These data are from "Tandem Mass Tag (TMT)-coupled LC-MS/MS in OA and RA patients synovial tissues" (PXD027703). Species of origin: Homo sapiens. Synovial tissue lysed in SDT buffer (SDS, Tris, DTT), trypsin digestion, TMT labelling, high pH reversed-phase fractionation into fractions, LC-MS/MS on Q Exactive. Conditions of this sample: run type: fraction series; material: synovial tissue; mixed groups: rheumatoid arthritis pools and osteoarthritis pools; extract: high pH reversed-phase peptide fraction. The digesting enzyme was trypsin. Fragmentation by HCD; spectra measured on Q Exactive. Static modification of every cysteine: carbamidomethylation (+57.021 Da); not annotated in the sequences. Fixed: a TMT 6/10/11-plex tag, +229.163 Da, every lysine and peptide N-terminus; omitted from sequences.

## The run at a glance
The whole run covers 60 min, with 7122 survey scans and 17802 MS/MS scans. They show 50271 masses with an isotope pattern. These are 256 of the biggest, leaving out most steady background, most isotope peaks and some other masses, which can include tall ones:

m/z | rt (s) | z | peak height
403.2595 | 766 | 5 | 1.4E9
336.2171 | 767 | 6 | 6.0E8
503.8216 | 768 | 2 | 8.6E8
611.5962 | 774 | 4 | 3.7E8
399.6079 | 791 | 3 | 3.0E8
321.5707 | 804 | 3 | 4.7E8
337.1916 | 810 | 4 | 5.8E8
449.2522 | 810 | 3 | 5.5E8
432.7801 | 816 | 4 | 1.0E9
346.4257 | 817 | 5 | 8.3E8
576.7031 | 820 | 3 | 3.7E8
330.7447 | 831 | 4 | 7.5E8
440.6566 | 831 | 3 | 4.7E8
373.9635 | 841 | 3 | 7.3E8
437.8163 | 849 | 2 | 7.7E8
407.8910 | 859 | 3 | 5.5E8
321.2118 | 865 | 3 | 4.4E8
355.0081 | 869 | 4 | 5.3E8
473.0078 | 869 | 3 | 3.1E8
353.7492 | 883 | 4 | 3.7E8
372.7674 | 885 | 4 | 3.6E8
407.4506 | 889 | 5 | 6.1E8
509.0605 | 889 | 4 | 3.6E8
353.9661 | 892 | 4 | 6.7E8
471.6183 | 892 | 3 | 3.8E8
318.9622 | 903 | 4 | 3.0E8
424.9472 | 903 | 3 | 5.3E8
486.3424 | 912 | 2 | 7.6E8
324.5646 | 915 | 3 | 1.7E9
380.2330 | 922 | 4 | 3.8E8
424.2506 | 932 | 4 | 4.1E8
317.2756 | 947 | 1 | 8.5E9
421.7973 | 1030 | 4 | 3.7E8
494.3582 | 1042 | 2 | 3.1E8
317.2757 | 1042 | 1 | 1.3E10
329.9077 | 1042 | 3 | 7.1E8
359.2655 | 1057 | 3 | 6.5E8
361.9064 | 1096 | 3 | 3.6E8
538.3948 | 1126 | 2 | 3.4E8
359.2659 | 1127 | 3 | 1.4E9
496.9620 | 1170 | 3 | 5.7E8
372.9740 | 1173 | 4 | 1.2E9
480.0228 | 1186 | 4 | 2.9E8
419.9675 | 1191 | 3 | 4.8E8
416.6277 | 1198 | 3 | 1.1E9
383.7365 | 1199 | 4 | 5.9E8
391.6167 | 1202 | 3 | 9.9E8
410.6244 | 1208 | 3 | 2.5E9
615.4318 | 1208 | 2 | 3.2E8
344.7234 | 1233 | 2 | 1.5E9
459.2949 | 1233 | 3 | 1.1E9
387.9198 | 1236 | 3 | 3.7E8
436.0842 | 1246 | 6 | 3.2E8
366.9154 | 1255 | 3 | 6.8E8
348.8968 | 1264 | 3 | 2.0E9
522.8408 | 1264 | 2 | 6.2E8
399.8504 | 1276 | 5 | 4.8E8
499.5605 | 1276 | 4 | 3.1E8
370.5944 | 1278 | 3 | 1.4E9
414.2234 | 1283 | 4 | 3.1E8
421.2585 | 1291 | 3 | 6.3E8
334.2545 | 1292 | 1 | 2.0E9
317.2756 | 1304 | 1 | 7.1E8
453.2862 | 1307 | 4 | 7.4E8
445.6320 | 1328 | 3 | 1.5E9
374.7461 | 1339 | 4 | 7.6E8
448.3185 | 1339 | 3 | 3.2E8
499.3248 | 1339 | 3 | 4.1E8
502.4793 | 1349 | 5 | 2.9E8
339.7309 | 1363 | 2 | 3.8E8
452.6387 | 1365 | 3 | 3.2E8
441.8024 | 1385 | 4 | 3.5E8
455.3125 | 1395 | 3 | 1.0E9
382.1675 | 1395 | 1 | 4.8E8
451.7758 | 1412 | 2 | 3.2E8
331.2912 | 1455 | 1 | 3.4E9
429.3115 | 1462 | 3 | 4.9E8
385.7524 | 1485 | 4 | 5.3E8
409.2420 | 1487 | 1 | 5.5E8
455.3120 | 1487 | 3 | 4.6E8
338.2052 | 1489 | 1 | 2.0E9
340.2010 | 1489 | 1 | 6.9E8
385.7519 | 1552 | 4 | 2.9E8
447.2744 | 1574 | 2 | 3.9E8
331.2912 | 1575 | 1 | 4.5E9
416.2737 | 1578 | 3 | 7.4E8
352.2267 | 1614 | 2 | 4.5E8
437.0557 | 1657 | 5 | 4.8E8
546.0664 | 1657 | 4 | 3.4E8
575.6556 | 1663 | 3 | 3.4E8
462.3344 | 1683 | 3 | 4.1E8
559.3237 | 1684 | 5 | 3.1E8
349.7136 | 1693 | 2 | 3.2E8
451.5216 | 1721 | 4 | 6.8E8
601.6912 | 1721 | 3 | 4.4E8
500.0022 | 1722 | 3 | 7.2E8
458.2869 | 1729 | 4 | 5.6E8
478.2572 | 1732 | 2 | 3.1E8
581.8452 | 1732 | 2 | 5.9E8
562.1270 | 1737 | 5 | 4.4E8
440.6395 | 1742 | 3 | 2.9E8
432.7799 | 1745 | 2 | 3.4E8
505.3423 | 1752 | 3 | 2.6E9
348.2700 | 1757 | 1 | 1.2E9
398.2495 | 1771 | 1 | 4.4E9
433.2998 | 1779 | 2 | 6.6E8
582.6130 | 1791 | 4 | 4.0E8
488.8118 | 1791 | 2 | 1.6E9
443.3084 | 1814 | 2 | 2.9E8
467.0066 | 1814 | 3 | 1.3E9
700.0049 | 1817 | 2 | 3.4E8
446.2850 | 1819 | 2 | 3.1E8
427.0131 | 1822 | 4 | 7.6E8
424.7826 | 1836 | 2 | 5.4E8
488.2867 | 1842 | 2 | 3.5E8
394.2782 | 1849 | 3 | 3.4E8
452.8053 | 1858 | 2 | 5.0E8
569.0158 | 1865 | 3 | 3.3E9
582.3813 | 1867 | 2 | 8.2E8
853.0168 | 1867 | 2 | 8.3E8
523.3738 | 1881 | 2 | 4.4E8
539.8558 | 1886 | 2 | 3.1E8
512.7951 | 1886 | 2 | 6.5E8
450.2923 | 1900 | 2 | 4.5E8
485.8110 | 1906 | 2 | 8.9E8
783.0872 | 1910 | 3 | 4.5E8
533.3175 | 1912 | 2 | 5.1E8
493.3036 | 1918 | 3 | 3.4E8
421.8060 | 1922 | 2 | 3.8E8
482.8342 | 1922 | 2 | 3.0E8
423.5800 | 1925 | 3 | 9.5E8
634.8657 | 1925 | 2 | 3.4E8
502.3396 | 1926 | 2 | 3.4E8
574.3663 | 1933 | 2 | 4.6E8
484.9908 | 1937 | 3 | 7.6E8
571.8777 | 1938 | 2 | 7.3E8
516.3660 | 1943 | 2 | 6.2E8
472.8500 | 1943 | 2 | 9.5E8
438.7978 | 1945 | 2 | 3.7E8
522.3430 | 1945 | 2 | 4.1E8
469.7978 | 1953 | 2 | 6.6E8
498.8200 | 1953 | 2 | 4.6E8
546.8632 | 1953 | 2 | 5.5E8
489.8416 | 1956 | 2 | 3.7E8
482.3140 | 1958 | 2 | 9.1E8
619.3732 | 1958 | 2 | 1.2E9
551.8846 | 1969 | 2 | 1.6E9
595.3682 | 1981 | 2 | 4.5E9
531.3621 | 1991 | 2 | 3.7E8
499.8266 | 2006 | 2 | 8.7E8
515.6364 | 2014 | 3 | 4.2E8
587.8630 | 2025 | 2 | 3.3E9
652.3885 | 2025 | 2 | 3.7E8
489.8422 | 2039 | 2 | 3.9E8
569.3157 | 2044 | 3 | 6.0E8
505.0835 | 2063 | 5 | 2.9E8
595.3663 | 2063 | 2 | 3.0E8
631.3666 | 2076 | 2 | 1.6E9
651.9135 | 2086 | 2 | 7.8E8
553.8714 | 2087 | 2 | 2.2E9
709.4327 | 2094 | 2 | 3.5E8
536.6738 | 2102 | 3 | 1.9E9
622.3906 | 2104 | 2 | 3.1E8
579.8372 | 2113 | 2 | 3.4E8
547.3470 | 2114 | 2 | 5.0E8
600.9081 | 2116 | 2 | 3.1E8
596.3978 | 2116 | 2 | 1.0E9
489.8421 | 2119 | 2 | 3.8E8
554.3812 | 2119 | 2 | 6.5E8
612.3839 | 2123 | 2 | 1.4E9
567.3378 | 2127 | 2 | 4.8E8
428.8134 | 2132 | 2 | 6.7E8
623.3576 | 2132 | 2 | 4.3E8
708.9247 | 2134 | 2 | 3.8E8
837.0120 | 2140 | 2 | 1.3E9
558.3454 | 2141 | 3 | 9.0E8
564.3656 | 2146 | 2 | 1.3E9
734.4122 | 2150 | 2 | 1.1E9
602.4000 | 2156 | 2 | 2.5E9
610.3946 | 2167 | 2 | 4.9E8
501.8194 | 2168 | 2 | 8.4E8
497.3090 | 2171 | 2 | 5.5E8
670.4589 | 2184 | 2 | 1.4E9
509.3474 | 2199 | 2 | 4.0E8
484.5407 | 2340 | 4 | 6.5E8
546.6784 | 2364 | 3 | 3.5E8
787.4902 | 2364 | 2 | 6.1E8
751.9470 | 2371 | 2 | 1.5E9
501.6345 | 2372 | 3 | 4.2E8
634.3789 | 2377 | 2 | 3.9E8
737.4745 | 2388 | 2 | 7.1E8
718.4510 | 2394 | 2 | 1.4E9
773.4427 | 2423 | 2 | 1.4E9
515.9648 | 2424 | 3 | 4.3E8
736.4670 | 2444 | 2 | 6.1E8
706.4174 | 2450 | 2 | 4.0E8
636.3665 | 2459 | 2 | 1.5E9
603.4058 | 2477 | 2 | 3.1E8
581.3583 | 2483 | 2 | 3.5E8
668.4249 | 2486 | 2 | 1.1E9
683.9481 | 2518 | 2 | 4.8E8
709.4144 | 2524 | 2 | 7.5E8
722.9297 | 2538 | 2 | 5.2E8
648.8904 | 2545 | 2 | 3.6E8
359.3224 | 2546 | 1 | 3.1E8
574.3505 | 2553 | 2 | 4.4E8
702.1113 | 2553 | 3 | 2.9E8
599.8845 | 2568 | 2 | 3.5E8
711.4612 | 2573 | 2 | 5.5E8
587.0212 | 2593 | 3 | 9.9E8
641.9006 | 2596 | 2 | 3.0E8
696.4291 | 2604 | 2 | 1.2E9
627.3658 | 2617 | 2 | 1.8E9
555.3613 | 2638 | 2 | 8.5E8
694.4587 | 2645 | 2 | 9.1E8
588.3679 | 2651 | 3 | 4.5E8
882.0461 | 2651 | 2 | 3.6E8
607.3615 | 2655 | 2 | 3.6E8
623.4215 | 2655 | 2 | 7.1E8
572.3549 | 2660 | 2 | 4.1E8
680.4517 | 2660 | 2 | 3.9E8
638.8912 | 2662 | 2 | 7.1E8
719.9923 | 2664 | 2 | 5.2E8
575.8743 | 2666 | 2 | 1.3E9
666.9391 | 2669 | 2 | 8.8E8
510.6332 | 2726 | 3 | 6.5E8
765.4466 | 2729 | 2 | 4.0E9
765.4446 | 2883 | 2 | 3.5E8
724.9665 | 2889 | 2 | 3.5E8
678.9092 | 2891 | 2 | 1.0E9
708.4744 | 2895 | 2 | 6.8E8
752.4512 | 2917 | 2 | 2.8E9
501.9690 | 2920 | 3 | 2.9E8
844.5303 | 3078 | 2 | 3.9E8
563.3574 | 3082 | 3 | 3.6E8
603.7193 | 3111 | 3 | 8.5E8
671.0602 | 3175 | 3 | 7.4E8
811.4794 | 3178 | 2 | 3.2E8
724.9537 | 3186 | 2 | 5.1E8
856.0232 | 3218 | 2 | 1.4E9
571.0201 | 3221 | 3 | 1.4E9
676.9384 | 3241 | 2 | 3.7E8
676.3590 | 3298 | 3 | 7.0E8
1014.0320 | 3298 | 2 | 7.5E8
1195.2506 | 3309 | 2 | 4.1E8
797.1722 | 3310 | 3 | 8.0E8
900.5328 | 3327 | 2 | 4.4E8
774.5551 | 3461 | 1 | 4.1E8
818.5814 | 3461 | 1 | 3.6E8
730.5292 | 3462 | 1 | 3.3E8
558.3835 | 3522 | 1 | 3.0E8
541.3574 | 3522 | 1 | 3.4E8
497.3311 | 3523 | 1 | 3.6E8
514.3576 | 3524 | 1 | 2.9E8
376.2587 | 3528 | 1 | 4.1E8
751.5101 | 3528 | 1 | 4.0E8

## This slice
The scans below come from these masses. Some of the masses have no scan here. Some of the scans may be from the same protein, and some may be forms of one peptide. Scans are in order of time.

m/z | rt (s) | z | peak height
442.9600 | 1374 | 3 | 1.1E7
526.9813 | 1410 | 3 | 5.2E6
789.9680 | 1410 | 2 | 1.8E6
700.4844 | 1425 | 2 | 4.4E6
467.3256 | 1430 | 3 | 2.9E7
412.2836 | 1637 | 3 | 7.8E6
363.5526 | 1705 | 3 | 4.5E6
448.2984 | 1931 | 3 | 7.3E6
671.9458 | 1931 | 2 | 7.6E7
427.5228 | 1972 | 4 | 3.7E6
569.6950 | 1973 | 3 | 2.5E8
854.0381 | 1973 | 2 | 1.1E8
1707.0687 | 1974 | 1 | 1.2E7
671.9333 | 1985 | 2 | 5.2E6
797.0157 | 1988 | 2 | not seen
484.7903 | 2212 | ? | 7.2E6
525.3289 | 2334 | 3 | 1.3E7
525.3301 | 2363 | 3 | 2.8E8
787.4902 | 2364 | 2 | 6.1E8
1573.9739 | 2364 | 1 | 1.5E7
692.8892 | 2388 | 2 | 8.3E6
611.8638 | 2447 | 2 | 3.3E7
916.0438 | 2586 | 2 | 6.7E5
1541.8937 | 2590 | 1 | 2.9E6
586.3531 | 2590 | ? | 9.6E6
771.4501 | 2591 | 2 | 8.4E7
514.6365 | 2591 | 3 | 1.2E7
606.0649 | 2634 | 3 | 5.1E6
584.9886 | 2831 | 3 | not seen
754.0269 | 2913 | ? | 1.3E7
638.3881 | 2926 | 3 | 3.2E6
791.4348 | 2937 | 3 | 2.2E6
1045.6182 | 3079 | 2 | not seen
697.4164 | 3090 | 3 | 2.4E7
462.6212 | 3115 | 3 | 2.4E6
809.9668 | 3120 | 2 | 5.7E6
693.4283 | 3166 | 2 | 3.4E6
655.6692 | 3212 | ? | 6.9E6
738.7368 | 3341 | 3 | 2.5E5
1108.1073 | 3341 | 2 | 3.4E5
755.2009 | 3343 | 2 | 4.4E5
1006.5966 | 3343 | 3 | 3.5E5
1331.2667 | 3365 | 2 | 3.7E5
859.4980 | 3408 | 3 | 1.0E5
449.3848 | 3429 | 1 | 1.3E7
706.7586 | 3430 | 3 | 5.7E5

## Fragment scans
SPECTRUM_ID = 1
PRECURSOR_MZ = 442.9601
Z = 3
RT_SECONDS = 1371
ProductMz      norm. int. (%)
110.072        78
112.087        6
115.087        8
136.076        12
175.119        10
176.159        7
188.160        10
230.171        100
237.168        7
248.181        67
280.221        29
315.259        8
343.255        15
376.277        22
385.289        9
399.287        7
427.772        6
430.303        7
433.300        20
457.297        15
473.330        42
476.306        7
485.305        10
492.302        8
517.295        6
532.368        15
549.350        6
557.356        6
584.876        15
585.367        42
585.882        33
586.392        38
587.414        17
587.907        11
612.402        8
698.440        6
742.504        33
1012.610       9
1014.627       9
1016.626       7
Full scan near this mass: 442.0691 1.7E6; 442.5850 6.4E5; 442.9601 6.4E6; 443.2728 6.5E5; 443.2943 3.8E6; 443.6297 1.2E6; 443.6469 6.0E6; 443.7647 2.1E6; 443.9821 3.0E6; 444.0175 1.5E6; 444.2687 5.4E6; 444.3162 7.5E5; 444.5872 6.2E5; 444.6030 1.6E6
Proposed peptide: INQLRPK
Certainty: 99%
Fragment matches: 112.09 = immonium R-NH3, 230.17 = intact tag, 237.17 = y2²⁺, 315.26 = a1, 343.26 = b1, 376.28 = y1, 427.77 = b5²⁺, 457.30 = b2, 473.33 = y2, 476.31 = b6²⁺, 557.36 = a3, 612.40 = y3-NH3, 698.44 = b4, 742.50 = y4

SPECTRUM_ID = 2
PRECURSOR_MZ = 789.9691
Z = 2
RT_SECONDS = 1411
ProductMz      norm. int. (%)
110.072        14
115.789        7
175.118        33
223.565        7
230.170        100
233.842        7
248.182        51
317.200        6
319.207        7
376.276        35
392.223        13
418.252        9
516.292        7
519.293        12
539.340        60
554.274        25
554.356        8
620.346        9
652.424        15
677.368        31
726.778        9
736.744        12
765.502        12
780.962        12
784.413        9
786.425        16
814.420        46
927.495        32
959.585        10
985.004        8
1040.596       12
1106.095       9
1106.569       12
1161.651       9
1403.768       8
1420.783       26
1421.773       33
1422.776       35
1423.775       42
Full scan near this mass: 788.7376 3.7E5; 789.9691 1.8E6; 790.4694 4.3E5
Proposed peptide: STTTGHLIYK
Certainty: 99%
Fragment matches: 110.07 = immonium H, 230.17 = intact tag, 317.20 = b1, 376.28 = y1, 418.25 = b2, 519.29 = b3, 539.34 = y2, 620.35 = b4, 652.42 = y3, 677.37 = b5, 765.50 = y4, 780.96 = parent-H2O²⁺, 814.42 = b6, 927.50 = b7, 959.59 = y6, 1040.60 = b8

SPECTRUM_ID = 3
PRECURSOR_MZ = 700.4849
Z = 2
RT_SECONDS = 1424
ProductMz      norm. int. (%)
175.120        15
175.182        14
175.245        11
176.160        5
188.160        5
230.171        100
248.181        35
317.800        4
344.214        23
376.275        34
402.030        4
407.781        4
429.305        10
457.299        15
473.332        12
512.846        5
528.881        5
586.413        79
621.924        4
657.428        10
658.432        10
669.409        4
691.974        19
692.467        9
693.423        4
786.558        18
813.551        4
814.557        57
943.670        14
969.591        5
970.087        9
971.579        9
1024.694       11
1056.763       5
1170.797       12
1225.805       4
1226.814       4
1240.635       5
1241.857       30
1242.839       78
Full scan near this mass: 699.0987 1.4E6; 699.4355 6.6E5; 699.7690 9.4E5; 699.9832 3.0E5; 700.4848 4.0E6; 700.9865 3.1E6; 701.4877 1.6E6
Proposed peptide: GGLKPLK
Certainty: 45%
Other possibilities: GGLPKLK, 10%; none of these, 45%
The peaks leave doubt about the order of one residue pair.
Fragment matches (best match): 230.17 = intact tag, 344.21 = b2, 376.28 = y1, 407.78 = b4²⁺, 429.31 = a3, 457.30 = b3, 512.85 = b6²⁺, 528.88 = y5²⁺, 586.41 = y3, 691.97 = parent-NH3²⁺, 786.56 = a4, 814.56 = b4, 943.67 = y4, 1024.69 = b6, 1056.76 = y5

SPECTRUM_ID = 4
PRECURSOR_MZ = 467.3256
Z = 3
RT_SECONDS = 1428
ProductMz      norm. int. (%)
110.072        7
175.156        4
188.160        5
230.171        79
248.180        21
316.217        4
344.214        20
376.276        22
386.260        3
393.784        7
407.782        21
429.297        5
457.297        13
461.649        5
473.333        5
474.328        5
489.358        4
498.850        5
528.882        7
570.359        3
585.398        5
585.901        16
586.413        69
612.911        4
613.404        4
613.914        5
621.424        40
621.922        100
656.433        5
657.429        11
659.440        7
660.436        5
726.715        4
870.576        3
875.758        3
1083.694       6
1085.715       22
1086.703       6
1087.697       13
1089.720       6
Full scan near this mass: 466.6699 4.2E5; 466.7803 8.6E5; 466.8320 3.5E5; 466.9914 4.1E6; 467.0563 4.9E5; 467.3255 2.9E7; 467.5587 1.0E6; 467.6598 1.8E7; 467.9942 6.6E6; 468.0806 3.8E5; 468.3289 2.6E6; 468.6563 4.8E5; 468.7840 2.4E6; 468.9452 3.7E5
Proposed peptide: VAGKPLK
Certainty: 40%
Other possibilities: GGLPKLK, 15%; GGLKPLK, 5%; none of these, 40%
Fragment matches (best match): 230.17 = intact tag, 376.28 = y1, 407.78 = b4²⁺, 457.30 = b3, 461.65 = parent-NH3³⁺, 489.36 = y2, 586.41 = y3

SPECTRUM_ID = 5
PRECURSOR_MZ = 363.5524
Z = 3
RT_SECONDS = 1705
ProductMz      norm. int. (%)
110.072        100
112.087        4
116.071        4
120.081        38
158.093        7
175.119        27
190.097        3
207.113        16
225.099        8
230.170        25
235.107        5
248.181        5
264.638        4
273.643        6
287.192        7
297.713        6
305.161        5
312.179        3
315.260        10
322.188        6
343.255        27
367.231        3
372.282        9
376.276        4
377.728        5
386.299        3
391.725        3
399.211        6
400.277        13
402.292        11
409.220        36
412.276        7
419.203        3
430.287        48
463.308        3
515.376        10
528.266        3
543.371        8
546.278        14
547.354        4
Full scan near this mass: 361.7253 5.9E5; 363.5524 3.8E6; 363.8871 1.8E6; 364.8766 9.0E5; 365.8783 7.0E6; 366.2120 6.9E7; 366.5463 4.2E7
Proposed peptide: LSLHSFR
Certainty: 99%
Fragment matches: 110.07 = immonium H, 112.09 = immonium R-NH3, 120.08 = immonium F, 158.09 = y1-NH3, 175.12 = y1, 207.11 = internal-SF-CO, 225.10 = internal-HS, 230.17 = intact tag, 235.11 = internal-SF, 264.64 = y4-H2O²⁺, 273.64 = y4²⁺, 305.16 = y2-NH3, 315.26 = a1, 322.19 = y2, 343.26 = b1, 402.29 = a2, 409.22 = y3, 412.28 = b2-H2O, 430.29 = b2, 515.38 = a3, 528.27 = y4-H2O, 543.37 = b3, 546.28 = y4

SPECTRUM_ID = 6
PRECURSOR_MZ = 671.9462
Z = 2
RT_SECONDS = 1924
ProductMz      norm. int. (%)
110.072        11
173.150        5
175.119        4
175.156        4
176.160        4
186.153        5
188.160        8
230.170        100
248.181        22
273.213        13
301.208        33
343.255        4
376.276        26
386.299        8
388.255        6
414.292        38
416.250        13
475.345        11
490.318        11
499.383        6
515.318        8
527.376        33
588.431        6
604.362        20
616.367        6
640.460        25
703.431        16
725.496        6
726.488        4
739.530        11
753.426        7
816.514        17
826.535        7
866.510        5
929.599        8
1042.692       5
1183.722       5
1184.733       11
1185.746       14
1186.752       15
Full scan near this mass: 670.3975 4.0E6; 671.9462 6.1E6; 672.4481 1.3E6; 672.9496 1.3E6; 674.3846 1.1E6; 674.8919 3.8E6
Proposed peptide: ALILVNNK
Certainty: 99%
Fragment matches: 230.17 = intact tag, 273.21 = a1, 301.21 = b1, 376.28 = y1, 386.30 = a2, 414.29 = b2, 490.32 = y2, 499.38 = a3, 527.38 = b3, 604.36 = y3, 640.46 = b4, 703.43 = y4, 739.53 = b5, 816.51 = y5, 929.60 = y6, 1042.69 = y7

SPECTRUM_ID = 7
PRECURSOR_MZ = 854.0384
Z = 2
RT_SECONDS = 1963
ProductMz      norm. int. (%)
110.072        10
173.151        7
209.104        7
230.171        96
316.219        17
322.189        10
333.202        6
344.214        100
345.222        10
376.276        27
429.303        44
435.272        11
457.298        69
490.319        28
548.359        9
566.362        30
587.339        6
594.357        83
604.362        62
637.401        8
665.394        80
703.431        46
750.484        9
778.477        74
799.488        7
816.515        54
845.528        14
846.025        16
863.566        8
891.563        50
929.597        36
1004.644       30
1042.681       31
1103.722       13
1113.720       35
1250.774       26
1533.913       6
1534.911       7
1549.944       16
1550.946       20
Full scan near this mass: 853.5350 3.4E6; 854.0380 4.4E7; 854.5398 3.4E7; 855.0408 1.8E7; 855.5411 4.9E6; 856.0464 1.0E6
Compared with scan 6, this peptide measures about 364.18 Da heavier. Recurring here: that scan's y1, y2, y3, y4, y5, y6 and y7. Shifted by that mass: scan 6's b1 to 665.39 (b4 here), b2 to 778.48 (b5 here), b3 to 891.56 (b6 here), b4 to 1004.64 (b7 here), b5 to 1103.72 (b8 here).
Proposed peptide: NLHALILVNNK
Certainty: 99%
Fragment matches: 110.07 = immonium H, 209.10 = internal-HA, 230.17 = intact tag, 316.22 = a1, 322.19 = internal-LHA, 344.21 = b1, 376.28 = y1, 429.30 = a2, 435.27 = internal-LHAL, 457.30 = b2, 490.32 = y2, 566.36 = a3, 587.34 = y3-NH3, 594.36 = b3, 604.36 = y3, 637.40 = a4, 665.39 = b4, 703.43 = y4, 750.48 = a5, 778.48 = b5, 799.49 = y5-NH3, 816.52 = y5, 845.53 = parent-NH3²⁺, 846.03 = parent-NH3²⁺ 13C, 863.57 = a6, 891.56 = b6, 929.60 = y6, 1004.64 = b7, 1042.68 = y7, 1103.72 = b8, 1113.72 = y8, 1250.77 = y9

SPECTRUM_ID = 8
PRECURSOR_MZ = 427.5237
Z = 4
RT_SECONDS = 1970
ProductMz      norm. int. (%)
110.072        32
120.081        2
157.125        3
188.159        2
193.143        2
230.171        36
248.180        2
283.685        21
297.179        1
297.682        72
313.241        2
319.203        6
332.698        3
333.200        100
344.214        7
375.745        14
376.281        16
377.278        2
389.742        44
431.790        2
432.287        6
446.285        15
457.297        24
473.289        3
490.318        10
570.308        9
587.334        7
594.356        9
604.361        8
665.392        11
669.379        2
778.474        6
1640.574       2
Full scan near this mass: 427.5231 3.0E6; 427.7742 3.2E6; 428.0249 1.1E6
The same neutral mass as scan 7, in a different charge state and at about the same time. The peaks in common include scan 7's b1, b2, b3, b4, b5, y2 and y3.
Proposed peptide: NLHALILVNNK
Certainty: 99%
Fragment matches: 110.07 = immonium H, 230.17 = intact tag, 297.68 = b3²⁺, 333.20 = b4²⁺, 344.21 = b1, 389.74 = b5²⁺, 446.29 = b6²⁺, 457.30 = b2, 473.29 = y2-NH3, 490.32 = y2, 587.33 = y3-NH3, 594.36 = b3, 604.36 = y3, 665.39 = b4, 778.47 = b5

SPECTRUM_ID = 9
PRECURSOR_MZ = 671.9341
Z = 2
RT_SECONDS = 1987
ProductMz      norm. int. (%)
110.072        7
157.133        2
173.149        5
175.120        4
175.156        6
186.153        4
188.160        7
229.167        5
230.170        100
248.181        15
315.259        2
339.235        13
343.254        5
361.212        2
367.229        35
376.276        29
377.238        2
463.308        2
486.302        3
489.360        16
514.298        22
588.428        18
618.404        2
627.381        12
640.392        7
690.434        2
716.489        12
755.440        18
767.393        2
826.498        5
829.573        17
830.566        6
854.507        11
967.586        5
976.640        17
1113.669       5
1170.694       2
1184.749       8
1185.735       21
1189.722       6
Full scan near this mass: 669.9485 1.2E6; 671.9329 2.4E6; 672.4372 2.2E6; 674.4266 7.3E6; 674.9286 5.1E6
Proposed peptide: HFLQVLK
Certainty: 99%
Fragment matches: 110.07 = immonium H, 230.17 = intact tag, 339.24 = a1, 367.23 = b1, 376.28 = y1, 486.30 = a2, 489.36 = y2, 514.30 = b2, 588.43 = y3, 627.38 = b3, 716.49 = y4, 755.44 = b4, 829.57 = y5, 854.51 = b5, 967.59 = b6, 976.64 = y6

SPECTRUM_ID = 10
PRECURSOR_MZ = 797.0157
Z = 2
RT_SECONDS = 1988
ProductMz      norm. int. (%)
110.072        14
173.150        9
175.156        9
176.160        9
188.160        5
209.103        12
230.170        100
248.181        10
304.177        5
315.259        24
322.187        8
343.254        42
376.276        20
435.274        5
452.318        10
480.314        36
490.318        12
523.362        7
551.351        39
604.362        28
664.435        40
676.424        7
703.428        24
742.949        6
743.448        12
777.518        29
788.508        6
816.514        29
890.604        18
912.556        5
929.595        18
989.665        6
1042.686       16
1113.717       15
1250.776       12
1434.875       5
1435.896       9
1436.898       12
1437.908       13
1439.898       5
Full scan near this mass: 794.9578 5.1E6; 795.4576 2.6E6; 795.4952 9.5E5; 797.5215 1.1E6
Against scan 7, this peptide measures about 114.05 Da lighter. The peaks in common include that scan's y2, y3, y4, y5, y6, y7, y8 and y9. Shifted by that mass: scan 7's b2 to 343.25 (b1 here), b3 to 480.31 (b2 here), b4 to 551.35 (b3 here), b5 to 664.44 (b4 here), b6 to 777.52 (b5 here).
Proposed peptide: LHALILVNNK
Certainty: 99%
Fragment matches: 110.07 = immonium H, 209.10 = internal-HA, 230.17 = intact tag, 315.26 = a1, 322.19 = internal-HAL, 343.25 = b1, 376.28 = y1, 435.27 = internal-HALI, 452.32 = a2, 480.31 = b2, 490.32 = y2, 551.35 = b3, 604.36 = y3, 664.44 = b4, 703.43 = y4, 777.52 = b5, 788.51 = parent-NH3²⁺, 816.51 = y5, 890.60 = b6, 929.60 = y6, 989.67 = b7, 1042.69 = y7, 1113.72 = y8, 1250.78 = y9

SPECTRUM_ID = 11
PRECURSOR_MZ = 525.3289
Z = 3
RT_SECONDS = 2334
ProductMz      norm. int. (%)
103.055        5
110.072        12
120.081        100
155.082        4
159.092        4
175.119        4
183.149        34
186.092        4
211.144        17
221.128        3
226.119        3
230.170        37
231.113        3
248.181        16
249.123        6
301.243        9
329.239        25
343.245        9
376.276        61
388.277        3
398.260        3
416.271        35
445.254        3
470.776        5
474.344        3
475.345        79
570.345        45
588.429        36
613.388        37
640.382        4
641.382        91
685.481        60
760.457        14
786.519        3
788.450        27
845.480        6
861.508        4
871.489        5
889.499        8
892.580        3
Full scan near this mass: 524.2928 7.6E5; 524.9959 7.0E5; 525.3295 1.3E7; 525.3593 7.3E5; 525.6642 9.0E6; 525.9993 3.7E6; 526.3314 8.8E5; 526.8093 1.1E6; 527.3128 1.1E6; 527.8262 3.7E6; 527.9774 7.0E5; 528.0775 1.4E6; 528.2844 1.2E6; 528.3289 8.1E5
Proposed peptide: VSPGAFTPLVK
Certainty: 99%
Fragment matches: 120.08 = immonium F, 155.08 = internal-PG, 183.15 = internal-PL-CO, 211.14 = internal-PL, 221.13 = internal-FT-CO, 226.12 = internal-PGA, 230.17 = intact tag, 231.11 = internal-FT-H2O, 249.12 = internal-FT, 301.24 = a1, 329.24 = b1, 343.25 = y4²⁺, 376.28 = y1, 388.28 = a2, 398.26 = b2-H2O, 416.27 = b2, 475.35 = y2, 570.35 = b4, 588.43 = y3, 613.39 = a5, 641.38 = b5, 685.48 = y4, 760.46 = a6, 788.45 = b6, 861.51 = a7, 871.49 = b7-H2O, 889.50 = b7

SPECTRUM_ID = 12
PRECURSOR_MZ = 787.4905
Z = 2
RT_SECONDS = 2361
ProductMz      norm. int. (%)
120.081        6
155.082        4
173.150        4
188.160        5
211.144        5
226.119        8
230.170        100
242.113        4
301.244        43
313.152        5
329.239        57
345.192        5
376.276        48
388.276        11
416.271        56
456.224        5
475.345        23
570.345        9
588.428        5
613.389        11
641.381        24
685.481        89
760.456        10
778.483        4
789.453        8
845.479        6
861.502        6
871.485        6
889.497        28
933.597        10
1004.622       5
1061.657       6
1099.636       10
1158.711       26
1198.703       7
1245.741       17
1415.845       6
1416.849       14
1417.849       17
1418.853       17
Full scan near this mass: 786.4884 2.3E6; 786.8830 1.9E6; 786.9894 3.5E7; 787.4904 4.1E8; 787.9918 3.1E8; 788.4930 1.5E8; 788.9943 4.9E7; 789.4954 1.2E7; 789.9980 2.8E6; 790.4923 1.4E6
The same neutral mass as scan 11, in a different charge state and at about the same time. Shared peaks include scan 11's b2, b4, b5, b7, y1, y2, y3 and y4.
Proposed peptide: VSPGAFTPLVK
Certainty: 99%
Fragment matches: 120.08 = immonium F, 155.08 = internal-PG, 211.14 = internal-PL, 226.12 = internal-PGA, 230.17 = intact tag, 242.11 = internal-SPG, 301.24 = a1, 313.15 = internal-SPGA, 329.24 = b1, 376.28 = y1, 388.28 = a2, 416.27 = b2, 475.35 = y2, 570.35 = b4, 588.43 = y3, 613.39 = a5, 641.38 = b5, 685.48 = y4, 778.48 = parent-H2O²⁺, 861.50 = a7, 871.49 = b7-H2O, 889.50 = b7, 933.60 = y6, 1061.66 = y8, 1099.64 = b9, 1158.71 = y9, 1198.70 = b10, 1245.74 = y10

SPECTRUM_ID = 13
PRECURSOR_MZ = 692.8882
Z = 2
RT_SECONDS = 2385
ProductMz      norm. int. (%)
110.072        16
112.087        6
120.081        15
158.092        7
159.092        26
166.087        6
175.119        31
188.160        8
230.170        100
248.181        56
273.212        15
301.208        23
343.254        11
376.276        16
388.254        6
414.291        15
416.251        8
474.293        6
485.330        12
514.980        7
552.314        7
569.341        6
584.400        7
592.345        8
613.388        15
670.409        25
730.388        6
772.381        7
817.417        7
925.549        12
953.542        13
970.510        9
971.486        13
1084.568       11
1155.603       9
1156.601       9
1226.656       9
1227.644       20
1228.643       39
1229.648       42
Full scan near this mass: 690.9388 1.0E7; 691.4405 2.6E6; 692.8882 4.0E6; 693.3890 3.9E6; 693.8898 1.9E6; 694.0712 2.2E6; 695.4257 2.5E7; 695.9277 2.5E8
Proposed peptide: ALAQGPWWAR
Certainty: 99%
Fragment matches: 112.09 = immonium R-NH3, 158.09 = y1-NH3, 159.09 = immonium W, 175.12 = y1, 230.17 = intact tag, 273.21 = a1, 301.21 = b1, 414.29 = b2, 485.33 = b3, 613.39 = b4, 670.41 = b5, 925.55 = a7, 953.54 = b7, 971.49 = y8, 1084.57 = y9

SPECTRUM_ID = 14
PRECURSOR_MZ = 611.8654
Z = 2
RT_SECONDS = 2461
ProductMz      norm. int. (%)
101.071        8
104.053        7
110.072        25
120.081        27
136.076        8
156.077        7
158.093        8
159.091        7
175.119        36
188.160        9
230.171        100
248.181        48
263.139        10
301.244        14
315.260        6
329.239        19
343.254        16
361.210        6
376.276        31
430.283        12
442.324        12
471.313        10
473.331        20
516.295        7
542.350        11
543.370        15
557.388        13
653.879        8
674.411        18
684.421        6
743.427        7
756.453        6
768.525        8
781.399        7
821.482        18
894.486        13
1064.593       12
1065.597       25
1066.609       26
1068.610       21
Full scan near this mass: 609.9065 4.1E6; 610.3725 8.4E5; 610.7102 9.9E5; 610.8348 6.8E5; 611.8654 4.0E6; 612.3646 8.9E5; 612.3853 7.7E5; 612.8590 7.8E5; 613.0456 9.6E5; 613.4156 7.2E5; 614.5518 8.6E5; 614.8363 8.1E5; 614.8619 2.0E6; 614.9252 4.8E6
Proposed peptide: VITMFVQR
Certainty: 99%
Fragment matches: 101.07 = immonium Q, 104.05 = immonium M, 120.08 = immonium F, 158.09 = y1-NH3, 175.12 = y1, 230.17 = intact tag, 301.24 = a1, 329.24 = b1, 442.32 = b2, 543.37 = b3, 674.41 = b4, 781.40 = y6, 821.48 = b5, 894.49 = y7

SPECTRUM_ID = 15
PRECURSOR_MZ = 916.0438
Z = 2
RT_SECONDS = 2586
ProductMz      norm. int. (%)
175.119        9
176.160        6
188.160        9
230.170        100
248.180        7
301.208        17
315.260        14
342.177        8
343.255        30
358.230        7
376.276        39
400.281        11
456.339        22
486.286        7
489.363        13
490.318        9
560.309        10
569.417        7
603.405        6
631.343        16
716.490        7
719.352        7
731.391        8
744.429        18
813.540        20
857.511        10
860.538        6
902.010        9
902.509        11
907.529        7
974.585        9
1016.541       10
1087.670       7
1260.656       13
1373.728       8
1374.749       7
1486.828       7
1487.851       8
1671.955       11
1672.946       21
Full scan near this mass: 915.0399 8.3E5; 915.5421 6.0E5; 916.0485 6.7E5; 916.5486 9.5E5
Proposed peptide: AVCALLNSGGGIIK
Certainty: 90%
Fragment matches: 230.17 = intact tag, 301.21 = b1, 376.28 = y1, 400.28 = b2, 489.36 = y2, 560.31 = b3, 631.34 = b4, 716.49 = y5, 744.43 = b5, 857.51 = b6, 860.54 = y7, 907.53 = parent-NH3²⁺, 974.59 = y8, 1087.67 = y9

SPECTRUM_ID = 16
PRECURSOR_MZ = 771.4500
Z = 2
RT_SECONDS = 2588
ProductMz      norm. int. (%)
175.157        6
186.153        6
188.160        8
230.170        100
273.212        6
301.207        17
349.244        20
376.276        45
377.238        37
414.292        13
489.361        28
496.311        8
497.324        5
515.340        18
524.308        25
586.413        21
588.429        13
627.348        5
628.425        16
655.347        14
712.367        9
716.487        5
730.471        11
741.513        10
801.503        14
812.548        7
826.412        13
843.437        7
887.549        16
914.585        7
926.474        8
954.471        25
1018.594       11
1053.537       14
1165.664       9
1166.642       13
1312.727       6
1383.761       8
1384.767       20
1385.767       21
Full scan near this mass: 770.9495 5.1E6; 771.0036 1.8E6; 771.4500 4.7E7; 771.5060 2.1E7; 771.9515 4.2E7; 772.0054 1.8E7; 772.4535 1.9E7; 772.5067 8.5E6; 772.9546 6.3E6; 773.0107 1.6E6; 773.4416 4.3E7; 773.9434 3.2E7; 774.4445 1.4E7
Proposed peptide: FFMGNQVLK
Certainty: 99%
Fragment matches: 230.17 = intact tag, 349.24 = a1, 376.28 = y1, 377.24 = b1, 489.36 = y2, 496.31 = a2, 524.31 = b2, 588.43 = y3, 627.35 = a3, 655.35 = b3, 712.37 = b4, 716.49 = y4, 826.41 = b5, 887.55 = y6, 926.47 = a6, 954.47 = b6, 1018.59 = y7, 1053.54 = b7, 1165.66 = y8
Another precursor seems to contribute: ALTLIAGSPLK, 2+, precursor 771.51. Ions: 414.29 = b2, 515.34 = b3, 586.41 = y3, 628.43 = b4, 730.47 = y5, 741.51 = b5, 801.50 = y6, 812.55 = b6, 914.59 = y7

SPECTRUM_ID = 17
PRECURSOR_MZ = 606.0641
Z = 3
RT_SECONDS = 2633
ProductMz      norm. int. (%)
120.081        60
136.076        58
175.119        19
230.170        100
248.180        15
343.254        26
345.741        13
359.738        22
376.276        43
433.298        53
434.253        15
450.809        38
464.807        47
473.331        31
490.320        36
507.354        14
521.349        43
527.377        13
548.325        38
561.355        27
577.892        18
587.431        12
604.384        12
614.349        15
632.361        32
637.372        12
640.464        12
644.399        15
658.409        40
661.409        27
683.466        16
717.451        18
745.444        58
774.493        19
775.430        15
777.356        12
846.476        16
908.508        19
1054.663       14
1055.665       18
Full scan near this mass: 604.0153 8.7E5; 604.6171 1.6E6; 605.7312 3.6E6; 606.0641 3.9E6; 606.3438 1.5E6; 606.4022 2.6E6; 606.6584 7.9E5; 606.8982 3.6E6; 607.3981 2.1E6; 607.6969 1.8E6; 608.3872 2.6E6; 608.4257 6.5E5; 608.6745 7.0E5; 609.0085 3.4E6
Proposed peptide: KMPLLLIDGK isolated at M+1
Certainty: 90%
Fragment matches: 230.17 = intact tag, 359.74 = b2²⁺, 376.28 = y1, 433.30 = y2, 464.81 = b4²⁺, 521.35 = b5²⁺, 548.33 = y3, 577.89 = b6²⁺, 587.43 = b1, 661.41 = y4, 774.49 = y5

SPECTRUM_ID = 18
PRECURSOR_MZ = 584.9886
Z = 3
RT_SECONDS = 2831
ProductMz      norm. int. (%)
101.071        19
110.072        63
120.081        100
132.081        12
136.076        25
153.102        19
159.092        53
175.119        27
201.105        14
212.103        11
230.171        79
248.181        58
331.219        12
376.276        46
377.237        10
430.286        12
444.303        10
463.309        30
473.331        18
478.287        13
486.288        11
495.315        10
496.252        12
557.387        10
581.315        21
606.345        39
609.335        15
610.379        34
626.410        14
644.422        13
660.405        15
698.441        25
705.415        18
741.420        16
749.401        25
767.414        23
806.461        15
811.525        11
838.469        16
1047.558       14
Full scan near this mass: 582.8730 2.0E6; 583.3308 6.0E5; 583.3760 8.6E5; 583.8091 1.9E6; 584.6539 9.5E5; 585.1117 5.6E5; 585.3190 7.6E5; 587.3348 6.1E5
Proposed peptide: TYSVSFPMFSK isolated at M+1
Certainty: 90%
Fragment matches: 120.08 = immonium F, 136.08 = immonium Y, 230.17 = intact tag, 331.22 = b1, 376.28 = y1, 463.31 = y2, 581.32 = b3, 610.38 = y3, 741.42 = y4, 749.40 = b5-H2O, 767.41 = b5, 838.47 = y5

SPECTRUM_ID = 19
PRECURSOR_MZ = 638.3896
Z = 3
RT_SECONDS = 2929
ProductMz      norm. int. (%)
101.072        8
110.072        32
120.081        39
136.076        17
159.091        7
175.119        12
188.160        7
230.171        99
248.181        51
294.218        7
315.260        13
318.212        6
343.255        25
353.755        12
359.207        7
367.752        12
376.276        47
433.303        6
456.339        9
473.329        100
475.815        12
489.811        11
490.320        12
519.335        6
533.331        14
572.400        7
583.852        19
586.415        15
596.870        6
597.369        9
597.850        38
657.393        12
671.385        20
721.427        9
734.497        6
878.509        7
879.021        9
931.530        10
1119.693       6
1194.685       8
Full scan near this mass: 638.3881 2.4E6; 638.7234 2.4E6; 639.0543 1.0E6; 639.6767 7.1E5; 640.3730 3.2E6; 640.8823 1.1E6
Proposed peptide: KFPFSEFVPK
Certainty: 99%
Fragment matches: 120.08 = immonium F, 230.17 = intact tag, 294.22 = b1²⁺, 367.75 = b2²⁺, 376.28 = y1, 473.33 = y2, 489.81 = b4²⁺, 533.33 = b5²⁺, 572.40 = y3, 597.85 = b6²⁺, 671.39 = b7²⁺, 734.50 = b2, 1194.69 = b6

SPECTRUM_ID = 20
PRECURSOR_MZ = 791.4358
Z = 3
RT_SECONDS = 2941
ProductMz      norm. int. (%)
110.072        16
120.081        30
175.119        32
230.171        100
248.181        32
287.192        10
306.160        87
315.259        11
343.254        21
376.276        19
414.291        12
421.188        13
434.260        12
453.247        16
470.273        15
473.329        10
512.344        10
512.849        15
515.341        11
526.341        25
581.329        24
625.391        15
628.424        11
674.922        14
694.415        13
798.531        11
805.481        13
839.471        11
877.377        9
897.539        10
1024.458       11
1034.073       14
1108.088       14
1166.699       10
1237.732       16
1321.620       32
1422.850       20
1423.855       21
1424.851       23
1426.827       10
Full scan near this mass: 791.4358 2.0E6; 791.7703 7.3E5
Proposed peptide: GFFIKPTVFGGVQDDMR
Certainty: 99%
Fragment matches: 120.08 = immonium F, 175.12 = y1, 230.17 = intact tag, 287.19 = b1, 306.16 = y2, 421.19 = y3, 434.26 = b2, 526.34 = b5²⁺, 581.33 = b3, 625.39 = b7²⁺, 674.92 = b8²⁺, 694.42 = b4, 805.48 = b11²⁺, 877.38 = y8, 1024.46 = y9, 1034.07 = b15²⁺, 1321.62 = y12

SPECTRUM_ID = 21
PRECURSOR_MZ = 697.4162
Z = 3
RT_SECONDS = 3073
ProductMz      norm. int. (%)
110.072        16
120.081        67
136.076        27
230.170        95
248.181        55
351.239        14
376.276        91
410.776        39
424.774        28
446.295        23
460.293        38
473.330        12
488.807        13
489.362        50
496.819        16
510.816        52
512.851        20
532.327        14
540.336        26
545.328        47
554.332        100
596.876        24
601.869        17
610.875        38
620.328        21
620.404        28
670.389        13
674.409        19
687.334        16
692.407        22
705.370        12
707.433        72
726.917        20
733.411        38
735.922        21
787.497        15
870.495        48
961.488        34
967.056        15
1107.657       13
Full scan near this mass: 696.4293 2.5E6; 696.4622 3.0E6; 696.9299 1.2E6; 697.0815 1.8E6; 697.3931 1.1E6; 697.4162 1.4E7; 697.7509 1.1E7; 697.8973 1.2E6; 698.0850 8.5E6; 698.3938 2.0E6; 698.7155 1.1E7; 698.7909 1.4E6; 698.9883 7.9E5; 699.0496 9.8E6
Proposed peptide: KNFATSLYSMIK
Certainty: 99%
Fragment matches: 120.08 = immonium F, 136.08 = immonium Y, 230.17 = intact tag, 351.24 = b2²⁺, 376.28 = y1, 424.77 = b3²⁺, 460.29 = b4²⁺, 489.36 = y2, 510.82 = b5²⁺, 545.33 = b6-H2O²⁺, 554.33 = b6²⁺, 601.87 = b7-H2O²⁺, 610.88 = b7²⁺, 620.40 = y3, 692.41 = b8²⁺, 707.43 = y4, 726.92 = b9-H2O²⁺, 735.92 = b9²⁺, 870.50 = y5, 1107.66 = b6

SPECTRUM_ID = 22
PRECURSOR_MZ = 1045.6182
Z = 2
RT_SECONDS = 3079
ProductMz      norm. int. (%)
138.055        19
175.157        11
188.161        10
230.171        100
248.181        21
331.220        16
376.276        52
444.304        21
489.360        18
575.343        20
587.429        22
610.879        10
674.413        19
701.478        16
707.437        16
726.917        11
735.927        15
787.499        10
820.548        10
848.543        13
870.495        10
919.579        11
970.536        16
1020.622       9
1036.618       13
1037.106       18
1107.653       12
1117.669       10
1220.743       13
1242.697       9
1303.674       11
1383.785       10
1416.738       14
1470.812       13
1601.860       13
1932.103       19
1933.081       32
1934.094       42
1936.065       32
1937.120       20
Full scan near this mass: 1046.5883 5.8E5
The same neutral mass as scan 21, in a different charge state and at about the same time. Recurring here: scan 21's b6, b7²⁺, b9²⁺, y1, y2, y4 and y5.
Proposed peptide: KNFATSLYSMIK
Certainty: 99%
Fragment matches: 230.17 = intact tag, 376.28 = y1, 489.36 = y2, 587.43 = b1, 610.88 = b7²⁺, 701.48 = b2, 707.44 = y4, 726.92 = b9-H2O²⁺, 735.93 = b9²⁺, 820.55 = a3, 848.54 = b3, 870.50 = y5, 919.58 = b4, 1020.62 = b5, 1036.62 = parent-H2O²⁺, 1037.11 = parent-NH3²⁺, 1107.65 = b6, 1220.74 = b7, 1242.70 = y9, 1383.79 = b8, 1470.81 = b9, 1601.86 = b10

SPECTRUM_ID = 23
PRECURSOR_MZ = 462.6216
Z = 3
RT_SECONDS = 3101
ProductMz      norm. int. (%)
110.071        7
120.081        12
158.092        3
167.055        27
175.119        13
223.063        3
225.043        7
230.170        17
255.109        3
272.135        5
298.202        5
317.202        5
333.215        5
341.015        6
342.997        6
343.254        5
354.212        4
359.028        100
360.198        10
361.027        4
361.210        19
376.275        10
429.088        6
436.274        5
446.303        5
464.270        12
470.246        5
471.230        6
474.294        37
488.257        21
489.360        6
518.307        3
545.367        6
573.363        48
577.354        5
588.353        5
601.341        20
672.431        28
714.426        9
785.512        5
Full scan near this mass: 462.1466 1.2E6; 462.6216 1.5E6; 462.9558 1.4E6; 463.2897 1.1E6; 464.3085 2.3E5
Proposed peptide: MLVVLLQANR
Certainty: 99%
Fragment matches: 158.09 = y1-NH3, 175.12 = y1, 230.17 = intact tag, 272.14 = y2-NH3, 333.22 = a1, 360.20 = y3, 361.21 = b1, 446.30 = a2, 470.25 = y4-H2O, 471.23 = y4-NH3, 474.29 = b2, 488.26 = y4, 545.37 = a3, 573.36 = b3, 601.34 = y5, 672.43 = b4, 714.43 = y6, 785.51 = b5

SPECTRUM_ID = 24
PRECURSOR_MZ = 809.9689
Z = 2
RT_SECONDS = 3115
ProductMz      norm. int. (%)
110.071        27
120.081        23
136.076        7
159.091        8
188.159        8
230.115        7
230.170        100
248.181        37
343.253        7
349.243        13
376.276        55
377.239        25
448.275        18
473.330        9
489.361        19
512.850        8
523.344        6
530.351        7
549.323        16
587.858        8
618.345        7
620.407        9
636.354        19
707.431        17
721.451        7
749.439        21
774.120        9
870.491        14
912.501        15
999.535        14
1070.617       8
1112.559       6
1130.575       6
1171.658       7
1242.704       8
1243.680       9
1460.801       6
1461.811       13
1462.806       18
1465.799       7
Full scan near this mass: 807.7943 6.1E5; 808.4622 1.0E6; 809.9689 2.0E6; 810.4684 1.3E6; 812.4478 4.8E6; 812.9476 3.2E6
Relative to scan 22, this peptide measures about 471.30 Da lighter. Recurring here: that scan's y1, y2, y4, y5 and y9. Moved by the same mass: that scan's b3 to 377.24 (b1 here), b4 to 448.28 (b2 here), b5 to 549.32 (b3 here), b6 to 636.35 (b4 here), b7 to 749.44 (b5 here).
Proposed peptide: FATSLYSMIK
Certainty: 99%
Fragment matches: 120.08 = immonium F, 136.08 = immonium Y, 230.17 = intact tag, 349.24 = a1, 376.28 = y1, 377.24 = b1, 448.28 = b2, 489.36 = y2, 549.32 = b3, 618.35 = b4-H2O, 636.35 = b4, 707.43 = y4, 749.44 = b5, 870.49 = y5, 912.50 = b6, 999.54 = b7, 1070.62 = y7, 1112.56 = b8-H2O, 1130.58 = b8, 1171.66 = y8, 1242.70 = y9

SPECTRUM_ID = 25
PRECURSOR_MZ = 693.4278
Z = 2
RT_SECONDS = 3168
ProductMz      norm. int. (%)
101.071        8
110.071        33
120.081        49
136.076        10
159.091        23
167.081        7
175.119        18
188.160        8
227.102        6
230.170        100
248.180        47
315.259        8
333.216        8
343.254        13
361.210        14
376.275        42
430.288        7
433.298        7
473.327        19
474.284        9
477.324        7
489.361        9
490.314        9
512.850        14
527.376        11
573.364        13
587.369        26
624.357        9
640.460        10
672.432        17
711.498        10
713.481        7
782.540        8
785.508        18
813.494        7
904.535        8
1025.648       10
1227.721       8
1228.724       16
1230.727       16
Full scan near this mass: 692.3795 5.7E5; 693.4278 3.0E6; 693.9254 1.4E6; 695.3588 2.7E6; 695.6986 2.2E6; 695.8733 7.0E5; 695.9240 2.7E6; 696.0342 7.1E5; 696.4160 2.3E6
The same neutral mass as scan 23, at another charge. Shared peaks include that scan's b1, b3, b4, b5 and y1.
Proposed peptide: MLVVLLQANR
Certainty: 99%
Fragment matches: 101.07 = immonium Q, 175.12 = y1, 230.17 = intact tag, 333.22 = a1, 361.21 = b1, 573.36 = b3, 672.43 = b4, 785.51 = b5, 813.49 = y7, 1025.65 = y9

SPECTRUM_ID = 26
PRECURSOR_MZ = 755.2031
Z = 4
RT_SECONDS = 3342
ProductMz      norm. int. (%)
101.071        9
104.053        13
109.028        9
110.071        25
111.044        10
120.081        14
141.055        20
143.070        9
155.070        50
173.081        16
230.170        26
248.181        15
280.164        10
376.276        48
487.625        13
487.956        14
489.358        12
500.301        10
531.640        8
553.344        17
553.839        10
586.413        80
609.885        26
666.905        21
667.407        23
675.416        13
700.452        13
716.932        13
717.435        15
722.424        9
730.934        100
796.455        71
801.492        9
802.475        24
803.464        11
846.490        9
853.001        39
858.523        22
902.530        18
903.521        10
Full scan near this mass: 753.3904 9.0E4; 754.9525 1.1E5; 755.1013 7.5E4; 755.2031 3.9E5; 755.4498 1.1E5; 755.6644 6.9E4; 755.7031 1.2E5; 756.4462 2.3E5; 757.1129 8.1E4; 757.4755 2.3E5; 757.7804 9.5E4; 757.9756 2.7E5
Proposed peptide: KVTFNGLNQMIVIELGTNPLK isolated at M+1
Certainty: 99%
Fragment matches: 101.07 = immonium Q, 104.05 = immonium M, 120.08 = immonium F, 230.17 = intact tag, 376.28 = y1, 489.36 = y2, 553.34 = b6²⁺, 586.41 = y3, 609.89 = b7²⁺, 666.91 = b8²⁺, 667.41 = b8²⁺ 13C, 700.45 = y4, 722.42 = b9-NH3²⁺, 730.93 = b9²⁺, 796.46 = b10²⁺, 853.00 = b11²⁺, 858.52 = y6, 902.53 = b12²⁺

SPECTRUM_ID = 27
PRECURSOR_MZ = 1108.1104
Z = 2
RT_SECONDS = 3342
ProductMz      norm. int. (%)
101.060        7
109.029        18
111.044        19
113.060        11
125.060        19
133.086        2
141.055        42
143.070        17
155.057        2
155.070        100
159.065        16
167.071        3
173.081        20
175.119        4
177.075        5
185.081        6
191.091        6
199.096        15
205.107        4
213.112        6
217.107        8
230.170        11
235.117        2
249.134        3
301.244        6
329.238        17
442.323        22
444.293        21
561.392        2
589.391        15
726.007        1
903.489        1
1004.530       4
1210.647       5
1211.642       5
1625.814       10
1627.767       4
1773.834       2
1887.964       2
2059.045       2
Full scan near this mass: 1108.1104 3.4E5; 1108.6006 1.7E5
Proposed peptide: VLFPGCTPPACLLDGLVR isolated at M+1
Certainty: 90%
Fragment matches: 175.12 = y1, 230.17 = intact tag, 301.24 = a1, 329.24 = b1, 442.32 = b2, 444.29 = y4, 561.39 = a3, 589.39 = b3, 903.49 = b6, 1625.81 = y15

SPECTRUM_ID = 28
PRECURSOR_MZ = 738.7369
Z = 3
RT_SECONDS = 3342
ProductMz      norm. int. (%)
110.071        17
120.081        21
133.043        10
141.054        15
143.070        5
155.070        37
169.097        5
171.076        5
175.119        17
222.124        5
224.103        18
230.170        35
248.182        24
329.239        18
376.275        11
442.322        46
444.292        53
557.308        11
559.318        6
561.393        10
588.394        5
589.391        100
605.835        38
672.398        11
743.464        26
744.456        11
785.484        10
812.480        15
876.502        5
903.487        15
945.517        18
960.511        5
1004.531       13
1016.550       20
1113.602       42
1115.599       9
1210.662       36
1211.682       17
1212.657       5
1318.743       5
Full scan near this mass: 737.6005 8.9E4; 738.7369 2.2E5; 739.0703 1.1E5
Proposed peptide: VLFPGCTPPACLLDGLVR
Certainty: 99%
Fragment matches: 120.08 = immonium F, 133.04 = immonium C(cam), 169.10 = internal-PA, 175.12 = y1, 230.17 = intact tag, 329.24 = b1, 442.32 = b2, 444.29 = y4, 557.31 = y10²⁺, 559.32 = y5, 561.39 = a3, 589.39 = b3, 605.84 = y11²⁺, 672.40 = y6, 743.46 = b5, 785.48 = y7, 903.49 = b6, 945.52 = y8, 1004.53 = b7, 1016.55 = y9, 1113.60 = y10, 1210.66 = y11

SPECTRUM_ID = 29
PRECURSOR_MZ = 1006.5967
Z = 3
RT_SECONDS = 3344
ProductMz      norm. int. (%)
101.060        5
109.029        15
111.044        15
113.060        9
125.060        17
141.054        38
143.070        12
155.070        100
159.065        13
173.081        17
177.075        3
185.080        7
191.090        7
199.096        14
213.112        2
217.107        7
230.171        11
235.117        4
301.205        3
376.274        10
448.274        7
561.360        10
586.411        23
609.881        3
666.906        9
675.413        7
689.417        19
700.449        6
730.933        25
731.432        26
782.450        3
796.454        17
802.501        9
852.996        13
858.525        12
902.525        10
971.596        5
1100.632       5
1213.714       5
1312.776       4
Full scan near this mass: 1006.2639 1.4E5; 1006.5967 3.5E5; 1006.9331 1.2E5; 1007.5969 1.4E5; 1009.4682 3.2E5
Proposed peptide: KVTFNGLNQMIVIELGTNPLK isolated at M+1
Certainty: 99%
Fragment matches: 230.17 = intact tag, 376.27 = y1, 586.41 = y3, 609.88 = b7²⁺, 666.91 = b8²⁺, 700.45 = y4, 730.93 = b9²⁺, 731.43 = b9²⁺ 13C, 796.45 = b10²⁺, 853.00 = b11²⁺, 858.53 = y6, 902.53 = b12²⁺, 971.60 = y7, 1100.63 = y8, 1213.71 = y9

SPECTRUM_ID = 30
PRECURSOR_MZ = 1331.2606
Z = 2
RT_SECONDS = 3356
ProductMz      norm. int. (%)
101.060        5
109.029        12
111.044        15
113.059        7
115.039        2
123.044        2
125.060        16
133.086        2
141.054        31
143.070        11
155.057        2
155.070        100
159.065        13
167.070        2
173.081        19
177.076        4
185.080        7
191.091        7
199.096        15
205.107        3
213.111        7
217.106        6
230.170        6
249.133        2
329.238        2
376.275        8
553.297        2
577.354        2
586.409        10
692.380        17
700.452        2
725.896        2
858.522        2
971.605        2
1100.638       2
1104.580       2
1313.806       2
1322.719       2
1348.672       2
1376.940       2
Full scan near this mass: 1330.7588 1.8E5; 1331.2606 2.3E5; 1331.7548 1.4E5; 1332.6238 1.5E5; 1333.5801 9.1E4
Proposed peptide: VTFN[Deamidated]GLNQMIVIELGTNPLK isolated at M+1
Certainty: 90%
Fragment matches: 230.17 = intact tag, 329.24 = b1, 376.28 = y1, 577.35 = b3, 586.41 = y3, 692.38 = b4, 700.45 = y4, 858.52 = y6, 971.61 = y7, 1100.64 = y8, 1104.58 = b8

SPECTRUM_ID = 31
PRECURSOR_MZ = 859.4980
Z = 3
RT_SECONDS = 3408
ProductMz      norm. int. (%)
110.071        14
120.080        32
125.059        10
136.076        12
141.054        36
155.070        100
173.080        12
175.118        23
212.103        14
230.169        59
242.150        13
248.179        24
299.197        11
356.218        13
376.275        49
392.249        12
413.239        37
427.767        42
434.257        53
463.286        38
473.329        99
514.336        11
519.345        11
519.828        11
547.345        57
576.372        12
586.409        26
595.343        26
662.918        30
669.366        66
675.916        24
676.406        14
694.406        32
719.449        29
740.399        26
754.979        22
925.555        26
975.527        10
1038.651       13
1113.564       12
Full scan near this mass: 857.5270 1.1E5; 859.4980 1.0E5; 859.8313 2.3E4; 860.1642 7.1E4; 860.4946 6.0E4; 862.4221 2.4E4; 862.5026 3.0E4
Proposed peptide: ALLAGQAALLQALMELAPASAPAR
Certainty: 90%
Fragment matches: 175.12 = y1, 230.17 = intact tag, 669.37 = y7, 740.40 = y8, 925.56 = b8, 1038.65 = b9, 1113.56 = y11

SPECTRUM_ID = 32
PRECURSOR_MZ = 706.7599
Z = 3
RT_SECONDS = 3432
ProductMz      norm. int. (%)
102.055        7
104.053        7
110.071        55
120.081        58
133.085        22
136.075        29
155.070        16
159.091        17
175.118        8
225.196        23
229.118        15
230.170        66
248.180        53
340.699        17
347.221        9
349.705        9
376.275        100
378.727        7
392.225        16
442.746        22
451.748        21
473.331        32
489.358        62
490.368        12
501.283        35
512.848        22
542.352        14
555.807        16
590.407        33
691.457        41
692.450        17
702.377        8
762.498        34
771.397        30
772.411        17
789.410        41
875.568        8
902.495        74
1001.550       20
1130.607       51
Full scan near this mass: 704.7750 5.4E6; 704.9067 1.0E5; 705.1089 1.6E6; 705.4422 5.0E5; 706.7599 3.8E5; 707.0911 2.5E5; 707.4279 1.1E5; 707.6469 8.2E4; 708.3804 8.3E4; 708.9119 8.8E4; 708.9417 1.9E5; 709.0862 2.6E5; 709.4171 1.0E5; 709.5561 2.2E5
Proposed peptide: AQICSLVELLATTLK
Certainty: 99%
Fragment matches: 102.06 = immonium E, 229.12 = internal-VE, 230.17 = intact tag, 376.28 = y1, 489.36 = y2, 542.35 = b3, 590.41 = y3, 691.46 = y4, 702.38 = b4, 762.50 = y5, 771.40 = b5-H2O, 789.41 = b5, 875.57 = y6, 902.50 = b6, 1001.55 = b7, 1130.61 = b8

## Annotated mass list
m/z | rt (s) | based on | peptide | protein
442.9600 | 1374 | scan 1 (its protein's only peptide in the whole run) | INQLRPK | LRRC17 (rests on one peptide)
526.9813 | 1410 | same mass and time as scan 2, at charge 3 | STTTGHLIYK | EEF1A1 (or a close relative)
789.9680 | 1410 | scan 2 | STTTGHLIYK | EEF1A1 (or a close relative)
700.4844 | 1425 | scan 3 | GGLKPLK (only a guess) | -
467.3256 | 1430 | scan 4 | VAGKPLK (only a guess) | -
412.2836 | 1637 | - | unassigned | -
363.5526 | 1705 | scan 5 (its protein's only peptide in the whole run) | LSLHSFR | C10orf105 (rests on one peptide)
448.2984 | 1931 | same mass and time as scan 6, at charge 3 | ALILVNNK | DCN
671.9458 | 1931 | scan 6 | ALILVNNK | DCN
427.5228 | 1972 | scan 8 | NLHALILVNNK | DCN
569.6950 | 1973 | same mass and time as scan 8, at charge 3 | NLHALILVNNK | DCN
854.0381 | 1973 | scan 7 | NLHALILVNNK | DCN
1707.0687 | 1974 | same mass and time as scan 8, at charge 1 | NLHALILVNNK | DCN
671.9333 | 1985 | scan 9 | HFLQVLK | MAP1S
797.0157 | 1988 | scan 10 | LHALILVNNK | DCN
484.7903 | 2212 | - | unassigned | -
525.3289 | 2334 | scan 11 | VSPGAFTPLVK | DCN
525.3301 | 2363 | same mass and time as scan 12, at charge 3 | VSPGAFTPLVK | DCN
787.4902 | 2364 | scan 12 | VSPGAFTPLVK | DCN
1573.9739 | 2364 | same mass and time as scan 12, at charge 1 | VSPGAFTPLVK | DCN
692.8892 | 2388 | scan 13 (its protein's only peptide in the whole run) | ALAQGPWWAR | PLCD1 (rests on one peptide)
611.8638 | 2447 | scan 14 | VITMFVQR | XRCC5
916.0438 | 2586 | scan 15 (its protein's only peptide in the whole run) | AVCALLNSGGGIIK | SLFN5 (rests on one peptide)
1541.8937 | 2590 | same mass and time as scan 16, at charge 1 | FFMGNQVLK | XRCC5
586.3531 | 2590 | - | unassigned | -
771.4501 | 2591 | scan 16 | FFMGNQVLK | XRCC5
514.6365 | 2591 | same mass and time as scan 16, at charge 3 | FFMGNQVLK | XRCC5
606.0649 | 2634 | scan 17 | KMPLLLIDGK isolated at M+1 | -
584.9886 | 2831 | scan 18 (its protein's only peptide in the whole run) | TYSVSFPMFSK isolated at M+1 | GPX7 (rests on one peptide)
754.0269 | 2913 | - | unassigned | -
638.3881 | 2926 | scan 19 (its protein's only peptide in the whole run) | KFPFSEFVPK | EXOC6B (rests on one peptide)
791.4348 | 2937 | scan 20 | GFFIKPTVFGGVQDDMR | ALDH1B1
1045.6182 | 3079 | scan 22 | KNFATSLYSMIK | ANXA5
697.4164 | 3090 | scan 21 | KNFATSLYSMIK | ANXA5
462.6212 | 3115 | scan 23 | MLVVLLQANR | ANXA5
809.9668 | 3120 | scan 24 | FATSLYSMIK | ANXA5
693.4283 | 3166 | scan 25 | MLVVLLQANR | ANXA5
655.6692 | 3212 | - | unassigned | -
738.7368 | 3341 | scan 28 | VLFPGCTPPACLLDGLVR | MAP1S
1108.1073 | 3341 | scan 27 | VLFPGCTPPACLLDGLVR isolated at M+1 | MAP1S
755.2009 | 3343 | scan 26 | KVTFNGLNQMIVIELGTNPLK isolated at M+1 | DCN
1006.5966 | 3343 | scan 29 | KVTFNGLNQMIVIELGTNPLK isolated at M+1 | DCN
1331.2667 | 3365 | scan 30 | VTFN[Deamidated]GLNQMIVIELGTNPLK isolated at M+1 | DCN
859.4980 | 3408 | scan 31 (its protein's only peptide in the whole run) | ALLAGQAALLQALMELAPASAPAR | HGH1 (rests on one peptide)
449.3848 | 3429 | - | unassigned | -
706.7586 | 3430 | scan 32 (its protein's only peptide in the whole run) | AQICSLVELLATTLK | COG1 (rests on one peptide)

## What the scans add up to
- Scans 6, 7, 8, 10, 11, 12, 26, 29 and 30: 6 peptides of Decorin (DCN, P07585). These scans cover residues 106-116, 120-130 and 167-187 of its 359 residues.
- Scans 9, 27 and 28: 2 peptides of Microtubule-associated protein 1S (MAP1S, Q66K74). These scans cover residues 139-145 and 430-447 of its 1059 residues.
- Scans 14 and 16: 2 peptides of X-ray repair cross-complementing protein 5 (XRCC5, P13010). These scans cover residues 37-44 and 355-363 of its 732 residues.
- Scans 21, 22, 23, 24 and 25: 3 peptides of Annexin A5 (ANXA5, P08758). These scans cover residues 152-161 and 290-301 of its 320 residues.